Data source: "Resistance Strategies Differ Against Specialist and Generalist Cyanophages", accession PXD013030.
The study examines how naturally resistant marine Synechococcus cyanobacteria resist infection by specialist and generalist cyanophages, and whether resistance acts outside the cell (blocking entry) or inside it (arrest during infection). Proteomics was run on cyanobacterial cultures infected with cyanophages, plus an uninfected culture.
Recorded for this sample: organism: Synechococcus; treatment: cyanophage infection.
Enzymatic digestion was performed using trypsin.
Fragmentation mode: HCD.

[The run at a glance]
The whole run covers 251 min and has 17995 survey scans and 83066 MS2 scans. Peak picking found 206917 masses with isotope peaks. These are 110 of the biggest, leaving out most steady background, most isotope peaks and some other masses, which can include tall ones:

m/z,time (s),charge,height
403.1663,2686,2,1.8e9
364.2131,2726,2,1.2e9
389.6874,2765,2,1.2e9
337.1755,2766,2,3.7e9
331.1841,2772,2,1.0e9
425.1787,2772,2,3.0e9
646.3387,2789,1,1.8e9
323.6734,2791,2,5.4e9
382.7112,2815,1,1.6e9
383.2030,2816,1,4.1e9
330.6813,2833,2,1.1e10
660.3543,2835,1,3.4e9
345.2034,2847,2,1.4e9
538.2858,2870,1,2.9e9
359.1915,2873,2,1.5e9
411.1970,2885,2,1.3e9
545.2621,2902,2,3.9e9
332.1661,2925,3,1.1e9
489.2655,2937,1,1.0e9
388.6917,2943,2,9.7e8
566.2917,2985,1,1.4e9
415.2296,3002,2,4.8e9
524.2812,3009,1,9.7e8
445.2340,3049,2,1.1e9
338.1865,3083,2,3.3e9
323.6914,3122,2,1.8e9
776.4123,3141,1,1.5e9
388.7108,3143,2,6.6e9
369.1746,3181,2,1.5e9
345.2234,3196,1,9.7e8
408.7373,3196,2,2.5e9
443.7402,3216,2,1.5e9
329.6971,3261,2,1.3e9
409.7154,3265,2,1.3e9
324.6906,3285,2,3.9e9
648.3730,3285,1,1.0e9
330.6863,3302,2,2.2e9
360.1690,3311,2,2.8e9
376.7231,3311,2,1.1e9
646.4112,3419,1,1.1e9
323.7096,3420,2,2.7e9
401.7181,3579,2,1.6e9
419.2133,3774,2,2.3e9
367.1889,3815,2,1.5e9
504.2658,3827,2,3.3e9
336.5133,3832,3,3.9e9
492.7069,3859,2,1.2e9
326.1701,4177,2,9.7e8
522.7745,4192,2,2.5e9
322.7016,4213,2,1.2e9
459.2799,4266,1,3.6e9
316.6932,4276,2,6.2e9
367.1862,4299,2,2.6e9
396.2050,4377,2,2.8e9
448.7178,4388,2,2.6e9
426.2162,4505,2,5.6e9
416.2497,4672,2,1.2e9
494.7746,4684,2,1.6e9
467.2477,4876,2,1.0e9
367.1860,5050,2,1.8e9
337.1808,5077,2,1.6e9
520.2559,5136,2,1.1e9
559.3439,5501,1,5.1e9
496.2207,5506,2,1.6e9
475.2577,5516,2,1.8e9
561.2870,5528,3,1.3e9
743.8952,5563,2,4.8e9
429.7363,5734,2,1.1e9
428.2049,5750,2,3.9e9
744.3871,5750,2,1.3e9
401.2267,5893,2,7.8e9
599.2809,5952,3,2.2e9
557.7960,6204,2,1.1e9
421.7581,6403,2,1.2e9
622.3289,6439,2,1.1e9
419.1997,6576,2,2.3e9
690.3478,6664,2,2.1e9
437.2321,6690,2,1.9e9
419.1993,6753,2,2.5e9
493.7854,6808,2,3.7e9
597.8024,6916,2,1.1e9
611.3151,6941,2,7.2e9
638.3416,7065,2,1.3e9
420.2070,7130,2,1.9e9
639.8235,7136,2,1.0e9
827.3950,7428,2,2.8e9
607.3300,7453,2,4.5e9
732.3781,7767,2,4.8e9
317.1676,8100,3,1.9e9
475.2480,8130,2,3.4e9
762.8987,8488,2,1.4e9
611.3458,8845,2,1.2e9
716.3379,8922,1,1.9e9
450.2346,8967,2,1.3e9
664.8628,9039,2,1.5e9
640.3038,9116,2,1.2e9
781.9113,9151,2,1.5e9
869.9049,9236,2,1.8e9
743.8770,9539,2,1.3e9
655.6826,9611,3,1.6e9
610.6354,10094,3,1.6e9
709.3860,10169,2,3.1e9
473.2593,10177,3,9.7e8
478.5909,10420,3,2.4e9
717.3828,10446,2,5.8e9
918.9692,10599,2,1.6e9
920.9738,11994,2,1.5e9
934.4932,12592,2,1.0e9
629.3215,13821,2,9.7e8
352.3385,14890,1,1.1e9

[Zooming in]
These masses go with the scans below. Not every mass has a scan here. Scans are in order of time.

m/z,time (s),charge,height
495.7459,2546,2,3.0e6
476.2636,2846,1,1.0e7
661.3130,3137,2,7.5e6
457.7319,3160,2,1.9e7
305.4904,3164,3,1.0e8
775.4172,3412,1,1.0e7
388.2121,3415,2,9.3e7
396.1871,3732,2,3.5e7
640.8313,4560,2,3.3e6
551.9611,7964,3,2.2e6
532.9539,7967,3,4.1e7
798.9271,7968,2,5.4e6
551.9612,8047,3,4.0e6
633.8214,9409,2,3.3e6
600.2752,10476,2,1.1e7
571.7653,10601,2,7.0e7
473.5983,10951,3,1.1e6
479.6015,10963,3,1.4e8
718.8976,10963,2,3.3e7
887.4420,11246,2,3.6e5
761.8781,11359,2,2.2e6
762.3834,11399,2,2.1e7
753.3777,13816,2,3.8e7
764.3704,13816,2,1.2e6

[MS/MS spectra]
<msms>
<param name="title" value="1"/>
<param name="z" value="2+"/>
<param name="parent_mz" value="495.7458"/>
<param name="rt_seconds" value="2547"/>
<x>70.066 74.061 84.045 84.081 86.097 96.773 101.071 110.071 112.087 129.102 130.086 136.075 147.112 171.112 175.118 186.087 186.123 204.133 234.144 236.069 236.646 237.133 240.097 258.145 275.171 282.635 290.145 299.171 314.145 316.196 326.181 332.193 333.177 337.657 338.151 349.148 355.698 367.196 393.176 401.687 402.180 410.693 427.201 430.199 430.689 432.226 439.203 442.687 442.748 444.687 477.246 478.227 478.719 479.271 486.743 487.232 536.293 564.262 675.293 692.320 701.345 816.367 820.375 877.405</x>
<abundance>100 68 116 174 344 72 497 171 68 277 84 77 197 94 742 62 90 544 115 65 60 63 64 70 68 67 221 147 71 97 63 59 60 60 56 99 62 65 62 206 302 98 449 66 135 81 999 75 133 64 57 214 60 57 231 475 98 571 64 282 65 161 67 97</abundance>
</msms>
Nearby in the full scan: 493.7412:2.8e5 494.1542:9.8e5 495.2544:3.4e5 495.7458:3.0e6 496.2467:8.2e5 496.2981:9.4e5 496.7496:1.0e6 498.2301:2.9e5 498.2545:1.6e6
Top hit: LGQQHHDR
Posterior probability: 99%
Ion assignments: 175.12 is y1, 290.15 is y2, 427.20 is y3, 564.26 is y4, 282.64 is y4^2+, 692.32 is y5, 820.38 is y6, 410.69 is y6^2+, 877.41 is y7, 439.20 is y7^2+, 171.11 is b2, 299.17 is b3, 701.35 is b6, 816.37 is b7, 675.29 is y5-NH3, 337.66 is y5-H2O^2+, 338.15 is y5-NH3^2+, 401.69 is y6-H2O^2+, 402.18 is y6-NH3^2+, 430.20 is y7-H2O^2+, 430.69 is y7-NH3^2+, 486.74 is parent-H2O^2+, 487.23 is parent-NH3^2+, 186.09 is int GQ, 314.15 is int GQQ, 84.05 is imm(Q-NH3), 86.10 is imm(L/I), 101.07 is imm(Q), 110.07 is imm(H), 112.09 is imm(R-NH3)

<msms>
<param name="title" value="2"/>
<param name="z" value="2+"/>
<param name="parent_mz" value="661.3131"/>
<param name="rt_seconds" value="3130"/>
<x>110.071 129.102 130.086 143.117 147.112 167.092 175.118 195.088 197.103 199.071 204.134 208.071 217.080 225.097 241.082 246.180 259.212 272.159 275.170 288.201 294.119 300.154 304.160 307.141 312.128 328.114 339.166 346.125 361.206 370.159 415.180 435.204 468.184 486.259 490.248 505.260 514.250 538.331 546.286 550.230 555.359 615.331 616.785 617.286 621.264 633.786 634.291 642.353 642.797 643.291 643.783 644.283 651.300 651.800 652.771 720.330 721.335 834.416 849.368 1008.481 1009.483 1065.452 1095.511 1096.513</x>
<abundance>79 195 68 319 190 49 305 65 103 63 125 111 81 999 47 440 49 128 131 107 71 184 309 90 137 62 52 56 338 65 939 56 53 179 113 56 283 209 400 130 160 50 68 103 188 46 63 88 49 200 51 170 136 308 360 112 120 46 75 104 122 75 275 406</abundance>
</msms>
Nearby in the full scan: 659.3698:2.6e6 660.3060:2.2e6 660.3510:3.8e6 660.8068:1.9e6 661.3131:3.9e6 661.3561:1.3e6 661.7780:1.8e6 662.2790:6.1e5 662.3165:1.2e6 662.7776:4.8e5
Top hit: SHSSSISETEAGK as its M+2 isotope
Posterior probability: 99%
Ion assignments: 147.11 is y1, 204.13 is y2, 275.17 is y3, 505.26 is y5, 721.34 is y7, 834.42 is y8, 1008.48 is y10, 1095.51 is y11, 616.79 is y12^2+, 225.10 is b2, 312.13 is b3, 129.10 is y1-H2O, 130.09 is y1-NH3, 294.12 is b3-H2O, 468.18 is b5-H2O, 197.10 is a2, 651.30 is parent-H2O^2+, 110.07 is imm(H), 617.29 is y12^2+ 13C, 651.80 is parent-H2O^2+ 13C, 1009.48 is y10 13C, 1096.51 is y11 13C

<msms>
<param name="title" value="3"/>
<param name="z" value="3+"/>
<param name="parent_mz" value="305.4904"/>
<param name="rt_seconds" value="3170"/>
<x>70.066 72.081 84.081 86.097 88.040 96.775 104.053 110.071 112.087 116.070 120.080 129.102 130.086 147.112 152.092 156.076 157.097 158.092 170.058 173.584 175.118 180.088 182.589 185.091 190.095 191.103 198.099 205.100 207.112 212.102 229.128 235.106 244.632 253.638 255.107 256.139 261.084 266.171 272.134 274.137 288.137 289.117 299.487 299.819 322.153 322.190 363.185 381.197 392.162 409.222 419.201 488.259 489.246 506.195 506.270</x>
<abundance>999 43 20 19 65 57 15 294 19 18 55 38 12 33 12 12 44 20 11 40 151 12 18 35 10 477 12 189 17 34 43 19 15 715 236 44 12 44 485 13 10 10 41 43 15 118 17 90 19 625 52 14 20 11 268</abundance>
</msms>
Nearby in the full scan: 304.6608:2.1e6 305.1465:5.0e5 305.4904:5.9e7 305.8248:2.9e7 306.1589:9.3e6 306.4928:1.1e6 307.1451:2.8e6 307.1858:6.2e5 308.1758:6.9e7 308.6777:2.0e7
Top hit: DRHPSFR
Posterior probability: 98%
Ion assignments: 175.12 is y1, 322.19 is y2, 409.22 is y3, 506.27 is y4, 253.64 is y4^2+, 272.13 is b2, 205.10 is b3^2+, 158.09 is y1-NH3, 488.26 is y4-H2O, 489.25 is y4-NH3, 244.63 is y4-H2O^2+, 255.11 is b2-NH3, 392.16 is b3-NH3, 288.14 is b5-H2O^2+, 88.04 is a1, 381.20 is a3, 299.49 is parent-H2O^3+, 157.10 is int PS-CO, 185.09 is int PS, 207.11 is int SF-CO, 235.11 is int SF, 70.07 is imm(P), 110.07 is imm(H), 112.09 is imm(R-NH3), 120.08 is imm(F), 299.82 is parent-H2O^3+ 13C

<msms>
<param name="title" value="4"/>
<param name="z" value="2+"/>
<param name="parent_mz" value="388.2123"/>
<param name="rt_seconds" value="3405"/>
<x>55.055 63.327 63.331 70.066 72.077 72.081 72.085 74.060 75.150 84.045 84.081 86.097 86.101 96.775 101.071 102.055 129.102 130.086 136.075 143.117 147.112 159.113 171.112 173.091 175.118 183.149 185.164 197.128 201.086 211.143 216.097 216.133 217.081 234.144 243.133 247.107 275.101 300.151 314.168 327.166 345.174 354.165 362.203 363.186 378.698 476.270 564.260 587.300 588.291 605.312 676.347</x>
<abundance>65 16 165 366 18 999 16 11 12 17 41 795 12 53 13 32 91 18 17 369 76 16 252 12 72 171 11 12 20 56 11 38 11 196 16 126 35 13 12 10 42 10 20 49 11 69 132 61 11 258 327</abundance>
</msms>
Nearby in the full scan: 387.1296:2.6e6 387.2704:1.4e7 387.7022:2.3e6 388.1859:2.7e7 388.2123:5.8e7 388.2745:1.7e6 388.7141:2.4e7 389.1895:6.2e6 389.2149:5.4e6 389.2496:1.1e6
Top hit: VAELESK
Posterior probability: 99%
Ion assignments: 147.11 is y1, 234.14 is y2, 363.19 is y3, 476.27 is y4, 605.31 is y5, 676.35 is y6, 171.11 is b2, 300.15 is b3, 129.10 is y1-H2O, 130.09 is y1-NH3, 216.13 is y2-H2O, 345.17 is y3-H2O, 587.30 is y5-H2O, 143.12 is a2, 173.09 is int AE-CO, 201.09 is int AE, 217.08 is int ES, 243.13 is int EL, 314.17 is int AEL, 72.08 is imm(V), 84.05 is imm(E-H2O), 84.08 is imm(K-NH3), 86.10 is imm(L/I), 102.06 is imm(E)

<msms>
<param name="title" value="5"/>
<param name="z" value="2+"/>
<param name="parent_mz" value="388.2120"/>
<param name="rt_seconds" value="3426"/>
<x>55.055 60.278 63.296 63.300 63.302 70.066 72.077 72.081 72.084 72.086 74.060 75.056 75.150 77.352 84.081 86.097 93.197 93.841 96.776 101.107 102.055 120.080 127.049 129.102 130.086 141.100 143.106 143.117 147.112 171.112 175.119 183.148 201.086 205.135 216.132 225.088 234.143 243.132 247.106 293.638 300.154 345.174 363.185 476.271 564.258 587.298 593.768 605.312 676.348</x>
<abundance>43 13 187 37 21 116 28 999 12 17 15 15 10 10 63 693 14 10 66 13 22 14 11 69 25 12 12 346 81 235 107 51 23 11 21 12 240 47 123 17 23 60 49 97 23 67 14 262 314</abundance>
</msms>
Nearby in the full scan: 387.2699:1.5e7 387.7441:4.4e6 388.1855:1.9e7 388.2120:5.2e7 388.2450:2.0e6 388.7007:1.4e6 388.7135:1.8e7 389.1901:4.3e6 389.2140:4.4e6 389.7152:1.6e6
Same precursor as scan 4 and at about the same time. Recurring here: that scan's b2, b3, y1, y2, y3, y4, y5 and y6.
Top hit: VAELESK
Posterior probability: 99%
Ion assignments: 147.11 is y1, 234.14 is y2, 363.19 is y3, 476.27 is y4, 605.31 is y5, 676.35 is y6, 171.11 is b2, 300.15 is b3, 129.10 is y1-H2O, 130.09 is y1-NH3, 216.13 is y2-H2O, 345.17 is y3-H2O, 587.30 is y5-H2O, 143.12 is a2, 201.09 is int AE, 243.13 is int EL, 72.08 is imm(V), 84.08 is imm(K-NH3), 86.10 is imm(L/I), 101.11 is imm(K), 102.06 is imm(E)

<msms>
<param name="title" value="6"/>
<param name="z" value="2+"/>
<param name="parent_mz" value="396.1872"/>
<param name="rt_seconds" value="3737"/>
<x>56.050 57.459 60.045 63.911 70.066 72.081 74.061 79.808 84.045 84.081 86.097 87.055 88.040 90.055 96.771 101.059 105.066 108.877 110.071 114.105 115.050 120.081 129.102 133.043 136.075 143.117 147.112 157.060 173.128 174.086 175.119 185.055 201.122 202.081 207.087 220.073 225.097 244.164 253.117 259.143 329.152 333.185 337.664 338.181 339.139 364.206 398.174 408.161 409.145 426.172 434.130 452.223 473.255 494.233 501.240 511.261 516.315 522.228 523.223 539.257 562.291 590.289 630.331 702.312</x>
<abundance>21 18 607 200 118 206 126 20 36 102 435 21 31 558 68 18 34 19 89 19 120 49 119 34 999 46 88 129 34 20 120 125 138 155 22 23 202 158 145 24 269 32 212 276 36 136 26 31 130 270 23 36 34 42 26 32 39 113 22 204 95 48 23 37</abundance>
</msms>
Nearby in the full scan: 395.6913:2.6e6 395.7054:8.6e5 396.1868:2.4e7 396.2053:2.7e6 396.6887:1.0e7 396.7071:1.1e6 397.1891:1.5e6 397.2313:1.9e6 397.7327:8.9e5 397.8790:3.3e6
Top hit: SNSHIYA
Posterior probability: 75%
Ion assignments: 90.06 is y1, 253.12 is y2, 590.29 is y5, 202.08 is b2, 426.17 is b4, 539.26 is b5, 702.31 is b6, 185.06 is b2-NH3, 408.16 is b4-H2O, 409.15 is b4-NH3, 522.23 is b5-NH3, 60.05 is a1, 174.09 is a2, 398.17 is a4, 511.26 is a5, 207.09 is int SH-H2O, 225.10 is int SH, 338.18 is int SHI, 339.14 is int NSH, 452.22 is int NSHI, 501.24 is int SHIY, 86.10 is imm(L/I), 87.06 is imm(N), 110.07 is imm(H), 136.08 is imm(Y)

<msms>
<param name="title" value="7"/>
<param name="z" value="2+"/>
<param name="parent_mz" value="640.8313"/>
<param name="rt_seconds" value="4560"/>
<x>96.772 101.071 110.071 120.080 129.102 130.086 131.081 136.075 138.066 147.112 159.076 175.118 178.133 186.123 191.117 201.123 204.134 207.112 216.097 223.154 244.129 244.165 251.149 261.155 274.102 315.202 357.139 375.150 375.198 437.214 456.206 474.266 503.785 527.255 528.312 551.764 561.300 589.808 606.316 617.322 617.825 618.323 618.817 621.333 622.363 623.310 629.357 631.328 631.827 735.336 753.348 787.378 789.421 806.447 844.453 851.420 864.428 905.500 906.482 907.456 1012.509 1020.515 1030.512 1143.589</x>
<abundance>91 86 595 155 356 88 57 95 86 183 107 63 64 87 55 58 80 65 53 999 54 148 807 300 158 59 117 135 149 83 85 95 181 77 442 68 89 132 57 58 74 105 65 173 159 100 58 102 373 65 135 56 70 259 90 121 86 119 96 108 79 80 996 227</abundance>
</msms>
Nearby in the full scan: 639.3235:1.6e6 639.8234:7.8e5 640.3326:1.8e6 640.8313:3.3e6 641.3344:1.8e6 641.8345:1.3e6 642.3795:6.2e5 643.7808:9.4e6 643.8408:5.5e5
Top hit: HIGETNTPGLGGK
Posterior probability: 99%
Ion assignments: 147.11 is y1, 204.13 is y2, 261.16 is y3, 528.31 is y6, 629.36 is y7, 844.45 is y9, 1030.51 is y11, 1143.59 is y12, 251.15 is b2, 437.21 is b4, 753.35 is b7, 1020.52 is b10, 129.10 is y1-H2O, 130.09 is y1-NH3, 186.12 is y2-H2O, 244.13 is y3-NH3, 1012.51 is y11-H2O, 735.34 is b7-H2O, 223.15 is a2, 631.83 is parent-H2O^2+, 216.10 is int TN, 110.07 is imm(H)

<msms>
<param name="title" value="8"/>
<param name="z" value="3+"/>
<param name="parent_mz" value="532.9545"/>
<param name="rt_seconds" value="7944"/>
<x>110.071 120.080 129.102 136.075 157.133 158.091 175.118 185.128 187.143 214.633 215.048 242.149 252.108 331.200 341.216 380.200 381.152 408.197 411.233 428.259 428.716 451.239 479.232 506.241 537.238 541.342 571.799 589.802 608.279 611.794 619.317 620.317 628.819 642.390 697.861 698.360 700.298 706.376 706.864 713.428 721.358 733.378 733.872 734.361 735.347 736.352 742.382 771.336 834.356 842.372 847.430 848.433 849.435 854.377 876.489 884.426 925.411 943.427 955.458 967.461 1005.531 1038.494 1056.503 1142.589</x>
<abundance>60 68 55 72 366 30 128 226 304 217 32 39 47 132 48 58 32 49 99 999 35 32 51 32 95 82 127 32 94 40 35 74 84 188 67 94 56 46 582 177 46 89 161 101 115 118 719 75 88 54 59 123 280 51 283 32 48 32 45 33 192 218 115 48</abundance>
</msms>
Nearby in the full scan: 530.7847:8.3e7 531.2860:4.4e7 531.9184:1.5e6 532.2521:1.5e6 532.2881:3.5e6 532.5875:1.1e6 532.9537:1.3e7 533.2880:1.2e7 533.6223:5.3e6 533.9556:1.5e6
Top hit: IAGVNHEYATIPGVR
Posterior probability: 99%
Ion assignments: 175.12 is y1, 428.26 is y4, 214.63 is y4^2+, 541.34 is y5, 642.39 is y6, 713.43 is y7, 876.49 is y8, 1005.53 is y9, 1142.59 is y10, 571.80 is y10^2+, 628.82 is y11^2+, 706.86 is y13^2+, 742.38 is y14^2+, 185.13 is b2, 242.15 is b3, 341.22 is b4, 721.36 is b7, 884.43 is b8, 955.46 is b9, 1056.50 is b10, 158.09 is y1-NH3, 411.23 is y4-NH3, 697.86 is y13-H2O^2+, 733.38 is y14-H2O^2+, 733.87 is y14-NH3^2+, 1038.49 is b10-H2O, 157.13 is a2, 252.11 is int NH, 381.15 is int NHE, 408.20 is int GVNH, 110.07 is imm(H), 136.08 is imm(Y), 698.36 is y13-H2O^2+ 13C

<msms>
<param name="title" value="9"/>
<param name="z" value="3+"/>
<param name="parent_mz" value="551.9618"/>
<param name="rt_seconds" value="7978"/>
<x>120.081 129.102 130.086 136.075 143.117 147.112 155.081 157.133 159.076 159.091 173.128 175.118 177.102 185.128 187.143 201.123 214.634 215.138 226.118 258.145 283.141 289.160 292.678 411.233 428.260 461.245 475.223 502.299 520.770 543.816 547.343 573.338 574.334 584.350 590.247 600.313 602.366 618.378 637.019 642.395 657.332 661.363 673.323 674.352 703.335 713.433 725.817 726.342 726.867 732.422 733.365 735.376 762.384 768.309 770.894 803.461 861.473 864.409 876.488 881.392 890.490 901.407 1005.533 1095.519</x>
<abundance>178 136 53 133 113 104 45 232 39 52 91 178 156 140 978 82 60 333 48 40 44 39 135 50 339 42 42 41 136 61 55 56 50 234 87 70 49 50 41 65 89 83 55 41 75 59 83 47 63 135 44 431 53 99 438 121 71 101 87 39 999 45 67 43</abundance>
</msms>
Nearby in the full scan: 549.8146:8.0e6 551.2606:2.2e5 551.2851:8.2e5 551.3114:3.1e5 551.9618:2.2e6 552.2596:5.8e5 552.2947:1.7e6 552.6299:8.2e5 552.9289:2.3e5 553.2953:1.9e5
Compared with scan 8, this peptide measures about 57.02 Da heavier. The peaks in common include scan 8's b2, y1, y4, y4^2+, y6, y7, y8 and y9. Shifted by that mass, divided by the ion's charge: that scan's y10^2+ to 600.31, y11^2+ to 657.33, y13^2+ to 735.38, y14^2+ to 770.89.
Top hit: IAGVNH(cam)EYATIPGVR
Posterior probability: 85%
Ion assignments: 175.12 is y1, 428.26 is y4, 214.63 is y4^2+, 642.40 is y6, 713.43 is y7, 876.49 is y8, 1005.53 is y9, 600.31 is y10^2+, 657.33 is y11^2+, 735.38 is y13^2+, 770.89 is y14^2+, 185.13 is b2, 411.23 is y4-NH3, 726.87 is y13-NH3^2+, 762.38 is y14-NH3^2+, 1095.52 is b10-H2O, 157.13 is a2, 136.08 is imm(Y)

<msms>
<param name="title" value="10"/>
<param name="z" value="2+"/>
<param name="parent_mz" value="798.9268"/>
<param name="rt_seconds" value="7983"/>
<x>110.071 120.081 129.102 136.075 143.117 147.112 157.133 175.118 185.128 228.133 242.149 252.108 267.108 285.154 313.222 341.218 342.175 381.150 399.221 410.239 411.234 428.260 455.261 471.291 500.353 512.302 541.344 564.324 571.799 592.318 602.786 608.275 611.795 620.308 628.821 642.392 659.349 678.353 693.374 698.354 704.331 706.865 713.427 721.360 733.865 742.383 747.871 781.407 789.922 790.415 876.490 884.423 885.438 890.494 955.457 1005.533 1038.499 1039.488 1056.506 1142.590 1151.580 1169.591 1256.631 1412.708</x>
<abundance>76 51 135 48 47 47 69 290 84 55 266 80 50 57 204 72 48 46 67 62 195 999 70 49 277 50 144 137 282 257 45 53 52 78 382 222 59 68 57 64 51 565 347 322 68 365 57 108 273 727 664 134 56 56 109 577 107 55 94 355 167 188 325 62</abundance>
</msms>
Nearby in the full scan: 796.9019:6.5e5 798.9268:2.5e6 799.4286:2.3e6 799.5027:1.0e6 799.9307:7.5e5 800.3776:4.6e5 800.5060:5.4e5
The same neutral mass as scan 8, at another charge. Recurring here: that scan's y7, y8, y9, y10, y10^2+, y11^2+, y13^2+ and y14^2+.
Top hit: IAGVNHEYATIPGVR
Posterior probability: 99%
Ion assignments: 175.12 is y1, 428.26 is y4, 541.34 is y5, 642.39 is y6, 713.43 is y7, 876.49 is y8, 1005.53 is y9, 1142.59 is y10, 571.80 is y10^2+, 1256.63 is y11, 628.82 is y11^2+, 678.35 is y12^2+, 706.87 is y13^2+, 742.38 is y14^2+, 185.13 is b2, 242.15 is b3, 341.22 is b4, 455.26 is b5, 592.32 is b6, 721.36 is b7, 884.42 is b8, 955.46 is b9, 1056.51 is b10, 1169.59 is b11, 411.23 is y4-NH3, 620.31 is y11-NH3^2+, 698.35 is y13-NH3^2+, 733.87 is y14-NH3^2+, 704.33 is b7-NH3, 1038.50 is b10-H2O, 1039.49 is b10-NH3, 1151.58 is b11-H2O, 157.13 is a2, 313.22 is a4, 564.32 is a6, 789.92 is parent-H2O^2+, 790.42 is parent-NH3^2+, 228.13 is int AGV, 252.11 is int NH, 267.11 is int HE, 342.18 is int AGVN, 381.15 is int NHE, 110.07 is imm(H), 136.08 is imm(Y)

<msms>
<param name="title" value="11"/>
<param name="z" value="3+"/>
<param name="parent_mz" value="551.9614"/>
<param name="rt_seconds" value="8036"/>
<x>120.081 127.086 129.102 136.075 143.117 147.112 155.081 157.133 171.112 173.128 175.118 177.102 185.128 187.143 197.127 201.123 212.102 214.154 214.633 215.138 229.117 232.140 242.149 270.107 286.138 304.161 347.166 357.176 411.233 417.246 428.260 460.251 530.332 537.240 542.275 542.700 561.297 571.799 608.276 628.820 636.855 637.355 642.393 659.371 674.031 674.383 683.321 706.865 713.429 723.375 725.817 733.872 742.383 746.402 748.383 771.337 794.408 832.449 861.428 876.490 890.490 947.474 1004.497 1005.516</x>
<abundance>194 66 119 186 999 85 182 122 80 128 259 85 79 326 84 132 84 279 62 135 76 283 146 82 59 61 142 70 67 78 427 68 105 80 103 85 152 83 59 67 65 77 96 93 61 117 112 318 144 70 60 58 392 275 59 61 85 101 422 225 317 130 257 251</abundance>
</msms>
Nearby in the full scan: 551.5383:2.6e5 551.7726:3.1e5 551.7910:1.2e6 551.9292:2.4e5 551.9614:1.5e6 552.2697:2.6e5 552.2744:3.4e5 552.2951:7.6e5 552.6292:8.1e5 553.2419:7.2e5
Same precursor as scan 9. A modification may sit on another residue here, which would move the fragments between the two sites. Recurring here: that scan's y1, y4, y4^2+, y6, y7 and y8.
Top hit: (cam)-IAGVNHEYATIPGVR
Posterior probability: 80%
Ion assignments: 175.12 is y1, 428.26 is y4, 214.63 is y4^2+, 642.39 is y6, 713.43 is y7, 876.49 is y8, 571.80 is y10^2+, 628.82 is y11^2+, 706.87 is y13^2+, 742.38 is y14^2+, 171.11 is b1, 242.15 is b2, 411.23 is y4-NH3, 733.87 is y14-NH3^2+, 143.12 is a1, 214.15 is a2, 127.09 is int PG-CO, 155.08 is int PG, 187.14 is int TI-CO, 197.13 is int TI-H2O, 215.14 is int TI, 136.08 is imm(Y)

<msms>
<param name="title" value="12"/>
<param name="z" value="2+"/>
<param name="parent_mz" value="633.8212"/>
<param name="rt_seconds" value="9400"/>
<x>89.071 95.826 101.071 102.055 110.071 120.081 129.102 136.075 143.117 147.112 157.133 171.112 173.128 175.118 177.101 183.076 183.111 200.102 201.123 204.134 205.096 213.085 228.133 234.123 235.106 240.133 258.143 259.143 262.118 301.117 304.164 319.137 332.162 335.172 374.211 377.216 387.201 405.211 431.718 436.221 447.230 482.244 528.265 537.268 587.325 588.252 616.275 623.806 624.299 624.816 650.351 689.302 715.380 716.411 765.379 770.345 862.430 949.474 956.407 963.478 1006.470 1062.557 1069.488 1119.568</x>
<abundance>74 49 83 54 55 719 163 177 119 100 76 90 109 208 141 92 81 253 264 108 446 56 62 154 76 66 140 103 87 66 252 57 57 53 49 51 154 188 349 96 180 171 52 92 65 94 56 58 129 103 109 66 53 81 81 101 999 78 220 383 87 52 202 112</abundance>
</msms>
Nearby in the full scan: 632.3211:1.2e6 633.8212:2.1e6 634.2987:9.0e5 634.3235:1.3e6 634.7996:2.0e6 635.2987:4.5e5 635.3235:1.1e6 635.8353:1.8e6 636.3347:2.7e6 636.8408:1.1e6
Top hit: FGVTPDLTTMGK
Posterior probability: 99%
Ion assignments: 147.11 is y1, 204.13 is y2, 335.17 is y3, 436.22 is y4, 537.27 is y5, 650.35 is y6, 765.38 is y7, 862.43 is y8, 431.72 is y8^2+, 963.48 is y9, 482.24 is y9^2+, 1119.57 is y11, 205.10 is b2, 304.16 is b3, 405.21 is b4, 129.10 is y1-H2O, 387.20 is b4-H2O, 177.10 is a2, 377.22 is a4, 624.82 is parent-H2O^2+, 173.13 is int VT-CO, 183.11 is int VT-H2O, 201.12 is int VT, 213.09 is int PD, 240.13 is int GVT-H2O, 258.14 is int GVT, 528.27 is int PDLTT, 120.08 is imm(F)

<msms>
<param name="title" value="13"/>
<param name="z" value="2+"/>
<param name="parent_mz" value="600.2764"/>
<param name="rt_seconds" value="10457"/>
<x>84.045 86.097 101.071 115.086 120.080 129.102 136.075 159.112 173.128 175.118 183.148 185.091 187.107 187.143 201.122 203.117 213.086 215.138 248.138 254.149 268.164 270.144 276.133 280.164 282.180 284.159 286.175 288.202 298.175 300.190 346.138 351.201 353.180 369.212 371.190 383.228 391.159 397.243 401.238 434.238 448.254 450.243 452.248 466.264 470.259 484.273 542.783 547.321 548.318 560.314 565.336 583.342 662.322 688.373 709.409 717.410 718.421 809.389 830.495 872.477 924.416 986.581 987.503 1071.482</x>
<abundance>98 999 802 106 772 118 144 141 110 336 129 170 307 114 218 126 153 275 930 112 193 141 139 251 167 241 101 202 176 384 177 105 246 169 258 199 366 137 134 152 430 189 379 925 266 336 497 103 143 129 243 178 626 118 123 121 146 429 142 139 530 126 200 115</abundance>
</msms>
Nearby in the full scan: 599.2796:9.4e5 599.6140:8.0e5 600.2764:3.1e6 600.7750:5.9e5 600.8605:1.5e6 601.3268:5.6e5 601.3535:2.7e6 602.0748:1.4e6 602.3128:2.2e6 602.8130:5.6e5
Top hit: (cam)-AFDFPDQFR
Posterior probability: 85%
Ion assignments: 175.12 is y1, 450.24 is y3, 662.32 is y5, 809.39 is y6, 924.42 is y7, 1071.48 is y8, 276.13 is b2, 391.16 is b3, 101.07 is a1, 248.14 is a2, 84.05 is imm(Q-NH3), 120.08 is imm(F)

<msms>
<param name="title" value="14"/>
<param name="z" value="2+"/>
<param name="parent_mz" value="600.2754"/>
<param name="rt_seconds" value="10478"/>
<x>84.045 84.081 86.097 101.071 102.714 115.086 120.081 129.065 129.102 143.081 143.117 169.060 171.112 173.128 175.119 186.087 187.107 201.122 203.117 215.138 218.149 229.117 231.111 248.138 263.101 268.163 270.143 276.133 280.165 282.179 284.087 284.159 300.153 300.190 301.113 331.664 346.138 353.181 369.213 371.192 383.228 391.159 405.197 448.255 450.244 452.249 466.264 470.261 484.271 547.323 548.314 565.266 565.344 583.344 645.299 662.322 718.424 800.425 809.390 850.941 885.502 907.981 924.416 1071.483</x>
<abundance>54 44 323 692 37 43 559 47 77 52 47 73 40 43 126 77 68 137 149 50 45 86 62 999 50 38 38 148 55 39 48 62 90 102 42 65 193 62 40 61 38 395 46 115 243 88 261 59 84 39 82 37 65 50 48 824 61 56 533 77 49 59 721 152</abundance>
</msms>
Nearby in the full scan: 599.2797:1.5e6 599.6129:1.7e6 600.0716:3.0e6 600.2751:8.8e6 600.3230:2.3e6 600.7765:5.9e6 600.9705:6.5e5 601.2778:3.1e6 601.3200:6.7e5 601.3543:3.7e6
The same precursor as scan 13 and at about the same time. The peaks in common include that scan's b2, b3, y1, y3, y5, y6, y7 and y8.
Top hit: (cam)-AFDFPDQFR
Posterior probability: 85%
Ion assignments: 175.12 is y1, 450.24 is y3, 565.27 is y4, 662.32 is y5, 331.66 is y5^2+, 809.39 is y6, 405.20 is y6^2+, 924.42 is y7, 1071.48 is y8, 129.07 is b1, 276.13 is b2, 391.16 is b3, 645.30 is y5-NH3, 101.07 is a1, 248.14 is a2, 263.10 is int FD, 84.05 is imm(Q-NH3), 120.08 is imm(F)

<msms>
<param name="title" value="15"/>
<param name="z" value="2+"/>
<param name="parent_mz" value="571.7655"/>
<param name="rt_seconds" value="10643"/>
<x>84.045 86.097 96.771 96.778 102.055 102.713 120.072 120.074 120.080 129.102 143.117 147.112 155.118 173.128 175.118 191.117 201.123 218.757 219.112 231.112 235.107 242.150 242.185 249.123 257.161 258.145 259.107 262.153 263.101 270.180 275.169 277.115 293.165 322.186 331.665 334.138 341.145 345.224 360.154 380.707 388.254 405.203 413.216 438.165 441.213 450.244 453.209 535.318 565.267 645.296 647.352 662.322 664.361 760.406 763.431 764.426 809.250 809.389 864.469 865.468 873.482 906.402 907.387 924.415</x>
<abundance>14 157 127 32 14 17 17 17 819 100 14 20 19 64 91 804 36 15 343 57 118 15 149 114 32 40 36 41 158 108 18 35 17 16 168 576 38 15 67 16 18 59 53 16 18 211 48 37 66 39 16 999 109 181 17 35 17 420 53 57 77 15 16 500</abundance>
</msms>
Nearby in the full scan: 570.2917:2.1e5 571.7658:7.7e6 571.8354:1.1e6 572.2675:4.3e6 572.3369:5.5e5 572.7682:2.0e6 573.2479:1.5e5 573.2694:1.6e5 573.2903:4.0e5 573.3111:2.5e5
Relative to scan 14, this peptide measures about 57.02 Da lighter. Shared peaks include scan 14's y1, y3, y4, y5, y5^2+, y6, y6^2+ and y7. Moved by the same mass: scan 14's b2 to 219.11, b3 to 334.14.
Top hit: AFDFPDQFR
Posterior probability: 99%
Ion assignments: 175.12 is y1, 322.19 is y2, 450.24 is y3, 565.27 is y4, 662.32 is y5, 331.67 is y5^2+, 809.39 is y6, 405.20 is y6^2+, 924.42 is y7, 219.11 is b2, 334.14 is b3, 645.30 is y5-NH3, 906.40 is y7-H2O, 907.39 is y7-NH3, 191.12 is a2, 235.11 is int FD-CO, 263.10 is int FD, 341.15 is int PDQ, 360.15 is int DFP, 84.05 is imm(Q-NH3), 120.08 is imm(F)

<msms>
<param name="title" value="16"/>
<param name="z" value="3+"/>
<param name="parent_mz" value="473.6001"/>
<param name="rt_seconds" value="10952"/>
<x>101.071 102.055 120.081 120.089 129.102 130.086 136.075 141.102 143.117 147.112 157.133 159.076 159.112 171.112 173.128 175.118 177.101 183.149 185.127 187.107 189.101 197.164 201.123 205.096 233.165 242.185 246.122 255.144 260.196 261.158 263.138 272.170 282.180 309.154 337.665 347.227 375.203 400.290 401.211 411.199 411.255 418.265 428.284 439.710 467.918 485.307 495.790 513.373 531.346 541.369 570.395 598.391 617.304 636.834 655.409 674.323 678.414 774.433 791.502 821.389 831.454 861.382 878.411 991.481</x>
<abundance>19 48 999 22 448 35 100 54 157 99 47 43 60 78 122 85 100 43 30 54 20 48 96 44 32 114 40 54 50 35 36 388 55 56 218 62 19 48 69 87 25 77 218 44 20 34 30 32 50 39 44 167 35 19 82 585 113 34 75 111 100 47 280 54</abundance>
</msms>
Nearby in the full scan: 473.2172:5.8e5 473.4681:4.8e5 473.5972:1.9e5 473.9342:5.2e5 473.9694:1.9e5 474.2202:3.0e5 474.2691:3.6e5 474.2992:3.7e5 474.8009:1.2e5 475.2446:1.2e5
Top hit: KVSILGFGS(-h2o)FEPR
Posterior probability: 80%
Close rivals: KVSILGFGSFE(-h2o)PR - 5%
Ion assignments for the leading candidate: 175.12 is y1, 272.17 is y2, 401.21 is y3, 617.30 is y5, 309.15 is y5^2+, 674.32 is y6, 337.67 is y6^2+, 821.39 is y7, 411.20 is y7^2+, 878.41 is y8, 439.71 is y8^2+, 428.28 is b4, 541.37 is b5, 598.39 is b6, 255.14 is y2-NH3, 861.38 is y8-NH3, 636.83 is y12-H2O^2+, 411.26 is b4-NH3, 400.29 is a4, 513.37 is a5, 570.40 is a6, 467.92 is parent-NH3^3+, 143.12 is int LG-CO, 159.11 is int VS-CO, 171.11 is int LG, 173.13 is int SI-CO, 177.10 is int GF-CO, 187.11 is int VS, 201.12 is int SI, 205.10 is int GF, 375.20 is int LGFG, 102.06 is imm(E), 120.08 is imm(F)

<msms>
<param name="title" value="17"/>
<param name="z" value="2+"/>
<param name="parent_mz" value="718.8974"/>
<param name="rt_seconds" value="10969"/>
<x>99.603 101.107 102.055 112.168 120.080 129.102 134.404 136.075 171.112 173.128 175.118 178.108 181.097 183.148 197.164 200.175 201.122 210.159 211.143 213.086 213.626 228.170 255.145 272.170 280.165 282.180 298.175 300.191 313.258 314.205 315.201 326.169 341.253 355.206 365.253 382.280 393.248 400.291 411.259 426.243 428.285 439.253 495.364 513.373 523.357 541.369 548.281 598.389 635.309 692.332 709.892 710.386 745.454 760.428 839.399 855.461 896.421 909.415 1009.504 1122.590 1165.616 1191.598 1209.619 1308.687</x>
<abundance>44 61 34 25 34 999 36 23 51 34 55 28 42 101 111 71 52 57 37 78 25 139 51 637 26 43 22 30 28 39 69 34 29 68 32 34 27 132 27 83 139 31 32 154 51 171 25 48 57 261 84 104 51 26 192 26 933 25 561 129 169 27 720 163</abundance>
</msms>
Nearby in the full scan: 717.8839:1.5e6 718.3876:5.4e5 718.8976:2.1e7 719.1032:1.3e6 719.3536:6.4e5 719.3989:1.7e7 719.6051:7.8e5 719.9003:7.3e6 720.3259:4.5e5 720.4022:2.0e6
Top hit: KVSILGFGSFEPR
Posterior probability: 99%
Ion assignments: 175.12 is y1, 272.17 is y2, 548.28 is y4, 635.31 is y5, 692.33 is y6, 839.40 is y7, 896.42 is y8, 1009.50 is y9, 1122.59 is y10, 1209.62 is y11, 1308.69 is y12, 228.17 is b2, 315.20 is b3, 428.29 is b4, 541.37 is b5, 598.39 is b6, 745.45 is b7, 1165.62 is b11, 255.15 is y2-NH3, 210.16 is b2-H2O, 211.14 is b2-NH3, 298.18 is b3-NH3, 411.26 is b4-NH3, 523.36 is b5-H2O, 101.11 is a1, 200.18 is a2, 400.29 is a4, 513.37 is a5, 709.89 is parent-H2O^2+, 710.39 is parent-NH3^2+, 171.11 is int LG, 173.13 is int SI-CO, 201.12 is int SI, 282.18 is int VSI-H2O, 300.19 is int VSI, 314.21 is int SIL, 102.06 is imm(E), 120.08 is imm(F)

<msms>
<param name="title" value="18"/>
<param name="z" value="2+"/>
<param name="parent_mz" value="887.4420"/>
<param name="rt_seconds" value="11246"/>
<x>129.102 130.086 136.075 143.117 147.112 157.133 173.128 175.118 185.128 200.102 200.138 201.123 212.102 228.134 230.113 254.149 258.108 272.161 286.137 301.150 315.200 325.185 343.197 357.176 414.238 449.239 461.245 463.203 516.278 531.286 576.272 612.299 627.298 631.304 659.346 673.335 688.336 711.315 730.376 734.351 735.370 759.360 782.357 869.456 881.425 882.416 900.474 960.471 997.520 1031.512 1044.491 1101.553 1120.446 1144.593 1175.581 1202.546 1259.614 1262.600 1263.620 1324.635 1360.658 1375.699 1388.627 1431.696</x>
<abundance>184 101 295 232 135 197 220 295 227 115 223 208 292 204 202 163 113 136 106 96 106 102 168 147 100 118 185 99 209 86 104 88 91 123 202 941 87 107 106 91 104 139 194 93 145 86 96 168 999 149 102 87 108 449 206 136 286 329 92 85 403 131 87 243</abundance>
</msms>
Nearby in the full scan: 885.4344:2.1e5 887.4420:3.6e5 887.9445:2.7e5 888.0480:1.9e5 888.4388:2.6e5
Top hit: ASALATDFPNLPIQC(cam)R
Posterior probability: 90%
Ion assignments: 175.12 is y1, 463.20 is y3, 673.34 is y5, 900.47 is y7, 997.52 is y8, 1144.59 is y9, 1259.61 is y10, 1360.66 is y11, 1431.70 is y12, 230.11 is b3, 343.20 is b4, 414.24 is b5, 1101.55 is b11, 212.10 is b3-H2O, 325.19 is b4-H2O, 612.30 is b7-H2O, 759.36 is b8-H2O, 315.20 is a4, 157.13 is int AL-CO, 185.13 is int AL, 200.14 is int NL-CO, 228.13 is int NL, 254.15 is int SAL-H2O, 272.16 is int SAL

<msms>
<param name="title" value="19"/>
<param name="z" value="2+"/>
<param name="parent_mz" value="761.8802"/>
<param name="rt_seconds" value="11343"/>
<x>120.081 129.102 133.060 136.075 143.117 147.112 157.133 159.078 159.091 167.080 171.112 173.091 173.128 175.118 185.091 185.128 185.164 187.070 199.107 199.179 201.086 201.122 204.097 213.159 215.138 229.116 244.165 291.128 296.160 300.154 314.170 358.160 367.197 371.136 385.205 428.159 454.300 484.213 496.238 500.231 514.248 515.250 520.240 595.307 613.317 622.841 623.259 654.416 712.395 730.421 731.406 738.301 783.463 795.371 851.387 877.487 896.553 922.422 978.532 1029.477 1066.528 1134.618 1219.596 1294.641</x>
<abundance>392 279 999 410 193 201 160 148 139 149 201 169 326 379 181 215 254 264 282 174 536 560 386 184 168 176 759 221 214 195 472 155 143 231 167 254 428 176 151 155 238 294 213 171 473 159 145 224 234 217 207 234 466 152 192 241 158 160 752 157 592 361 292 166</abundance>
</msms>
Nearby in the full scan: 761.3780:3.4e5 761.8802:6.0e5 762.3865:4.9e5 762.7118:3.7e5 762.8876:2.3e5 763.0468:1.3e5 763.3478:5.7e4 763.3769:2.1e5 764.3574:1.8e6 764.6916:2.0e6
Top hit: EAIAEVVSTM(ox)LASAN as its M+1 isotope
Posterior probability: 99%
Ion assignments: 133.06 is y1, 204.10 is y2, 291.13 is y3, 201.09 is b2, 314.17 is b3, 385.21 is b4, 514.25 is b5, 613.32 is b6, 187.07 is y2-NH3, 296.16 is b3-H2O, 367.20 is b4-H2O, 496.24 is b5-H2O, 595.31 is b6-H2O, 173.09 is a2, 300.15 is int AEV, 515.25 is b5 13C

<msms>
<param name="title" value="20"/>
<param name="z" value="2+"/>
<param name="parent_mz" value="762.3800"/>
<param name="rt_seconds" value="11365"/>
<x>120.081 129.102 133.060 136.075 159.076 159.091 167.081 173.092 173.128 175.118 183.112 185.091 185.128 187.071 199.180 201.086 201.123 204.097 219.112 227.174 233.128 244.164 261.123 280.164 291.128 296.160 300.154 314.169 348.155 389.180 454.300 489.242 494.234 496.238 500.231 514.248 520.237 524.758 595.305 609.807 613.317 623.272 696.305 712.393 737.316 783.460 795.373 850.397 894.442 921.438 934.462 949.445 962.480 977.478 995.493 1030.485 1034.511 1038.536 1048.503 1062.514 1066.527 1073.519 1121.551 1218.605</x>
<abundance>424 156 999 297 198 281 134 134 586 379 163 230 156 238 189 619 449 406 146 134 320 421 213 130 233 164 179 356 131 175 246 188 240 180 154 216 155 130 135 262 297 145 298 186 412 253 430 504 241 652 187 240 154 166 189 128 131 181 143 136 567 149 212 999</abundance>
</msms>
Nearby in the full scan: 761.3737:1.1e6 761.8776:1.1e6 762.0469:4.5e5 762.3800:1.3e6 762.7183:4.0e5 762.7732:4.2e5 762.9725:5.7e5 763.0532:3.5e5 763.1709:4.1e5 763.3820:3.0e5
Top hit: EAIAEVVSTM(ox)LASAN as its M+2 isotope
Posterior probability: 99%
Ion assignments: 133.06 is y1, 204.10 is y2, 291.13 is y3, 201.09 is b2, 314.17 is b3, 514.25 is b5, 613.32 is b6, 187.07 is y2-NH3, 296.16 is b3-H2O, 496.24 is b5-H2O, 595.31 is b6-H2O, 173.09 is a2, 300.15 is int AEV

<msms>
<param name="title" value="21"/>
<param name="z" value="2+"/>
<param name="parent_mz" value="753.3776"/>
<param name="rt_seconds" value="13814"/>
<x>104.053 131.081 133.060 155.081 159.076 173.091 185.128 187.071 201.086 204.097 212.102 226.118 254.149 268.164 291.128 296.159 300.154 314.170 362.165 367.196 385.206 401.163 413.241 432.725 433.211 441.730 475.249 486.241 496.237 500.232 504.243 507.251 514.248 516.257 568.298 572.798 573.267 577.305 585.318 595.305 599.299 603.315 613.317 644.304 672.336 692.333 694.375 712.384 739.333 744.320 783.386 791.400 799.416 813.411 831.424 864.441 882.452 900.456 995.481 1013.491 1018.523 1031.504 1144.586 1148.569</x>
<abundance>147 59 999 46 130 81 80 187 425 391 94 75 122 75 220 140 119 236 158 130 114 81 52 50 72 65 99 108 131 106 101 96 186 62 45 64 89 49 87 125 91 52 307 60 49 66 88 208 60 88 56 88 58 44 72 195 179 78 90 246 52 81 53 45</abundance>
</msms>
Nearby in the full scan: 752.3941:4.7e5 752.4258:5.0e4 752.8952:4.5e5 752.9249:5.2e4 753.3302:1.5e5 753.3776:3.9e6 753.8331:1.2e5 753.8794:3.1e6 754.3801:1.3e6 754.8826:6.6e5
Top hit: EAIAEVVSTMLASAN
Posterior probability: 99%
Ion assignments: 133.06 is y1, 204.10 is y2, 291.13 is y3, 362.17 is y4, 475.25 is y5, 201.09 is b2, 314.17 is b3, 385.21 is b4, 514.25 is b5, 613.32 is b6, 712.38 is b7, 799.42 is b8, 900.46 is b9, 1031.50 is b10, 1144.59 is b11, 187.07 is y2-NH3, 296.16 is b3-H2O, 367.20 is b4-H2O, 496.24 is b5-H2O, 595.31 is b6-H2O, 694.38 is b7-H2O, 882.45 is b9-H2O, 1013.49 is b10-H2O, 173.09 is a2, 585.32 is a6, 131.08 is int AS-CO, 159.08 is int AS, 185.13 is int AI, 300.15 is int AEV, 413.24 is int IAEV, 433.21 is int STML, 104.05 is imm(M)

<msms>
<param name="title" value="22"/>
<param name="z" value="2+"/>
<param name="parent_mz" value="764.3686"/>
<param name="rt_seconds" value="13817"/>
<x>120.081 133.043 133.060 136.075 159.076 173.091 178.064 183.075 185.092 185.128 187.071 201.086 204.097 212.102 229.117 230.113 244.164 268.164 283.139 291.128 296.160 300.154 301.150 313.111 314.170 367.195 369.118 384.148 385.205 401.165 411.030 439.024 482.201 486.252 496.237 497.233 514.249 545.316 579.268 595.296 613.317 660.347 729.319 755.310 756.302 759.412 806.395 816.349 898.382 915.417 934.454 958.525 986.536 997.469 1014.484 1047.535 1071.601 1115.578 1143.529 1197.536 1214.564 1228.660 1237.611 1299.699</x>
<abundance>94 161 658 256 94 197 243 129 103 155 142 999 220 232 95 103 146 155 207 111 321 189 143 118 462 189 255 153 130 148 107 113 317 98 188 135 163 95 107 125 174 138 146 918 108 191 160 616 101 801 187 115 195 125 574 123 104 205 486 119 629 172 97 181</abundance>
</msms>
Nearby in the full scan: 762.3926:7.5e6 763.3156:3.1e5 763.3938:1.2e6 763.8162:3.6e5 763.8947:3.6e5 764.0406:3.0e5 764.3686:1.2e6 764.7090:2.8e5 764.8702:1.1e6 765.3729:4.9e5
Top hit: no confident match

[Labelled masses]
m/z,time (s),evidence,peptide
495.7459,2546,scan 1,LGQQHHDR
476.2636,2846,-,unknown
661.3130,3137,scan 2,SHSSSISETEAGK as its M+2 isotope
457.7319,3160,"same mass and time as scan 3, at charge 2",DRHPSFR
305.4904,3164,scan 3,DRHPSFR
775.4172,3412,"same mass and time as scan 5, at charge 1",VAELESK
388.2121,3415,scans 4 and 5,VAELESK
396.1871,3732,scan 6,SNSHIYA (uncertain)
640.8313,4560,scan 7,HIGETNTPGLGGK
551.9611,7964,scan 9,IAGVNH(cam)EYATIPGVR
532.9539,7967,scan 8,IAGVNHEYATIPGVR
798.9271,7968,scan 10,IAGVNHEYATIPGVR
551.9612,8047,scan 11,(cam)-IAGVNHEYATIPGVR (uncertain)
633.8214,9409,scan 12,FGVTPDLTTMGK
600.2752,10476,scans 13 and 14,(cam)-AFDFPDQFR
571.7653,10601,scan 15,AFDFPDQFR
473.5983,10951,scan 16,KVSILGFGS(-h2o)FEPR (site uncertain)
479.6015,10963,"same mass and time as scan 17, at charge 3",KVSILGFGSFEPR
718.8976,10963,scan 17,KVSILGFGSFEPR
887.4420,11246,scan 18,ASALATDFPNLPIQC(cam)R
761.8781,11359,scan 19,EAIAEVVSTM(ox)LASAN as its M+1 isotope
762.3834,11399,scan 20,EAIAEVVSTM(ox)LASAN as its M+2 isotope
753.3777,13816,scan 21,EAIAEVVSTMLASAN
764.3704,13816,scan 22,unknown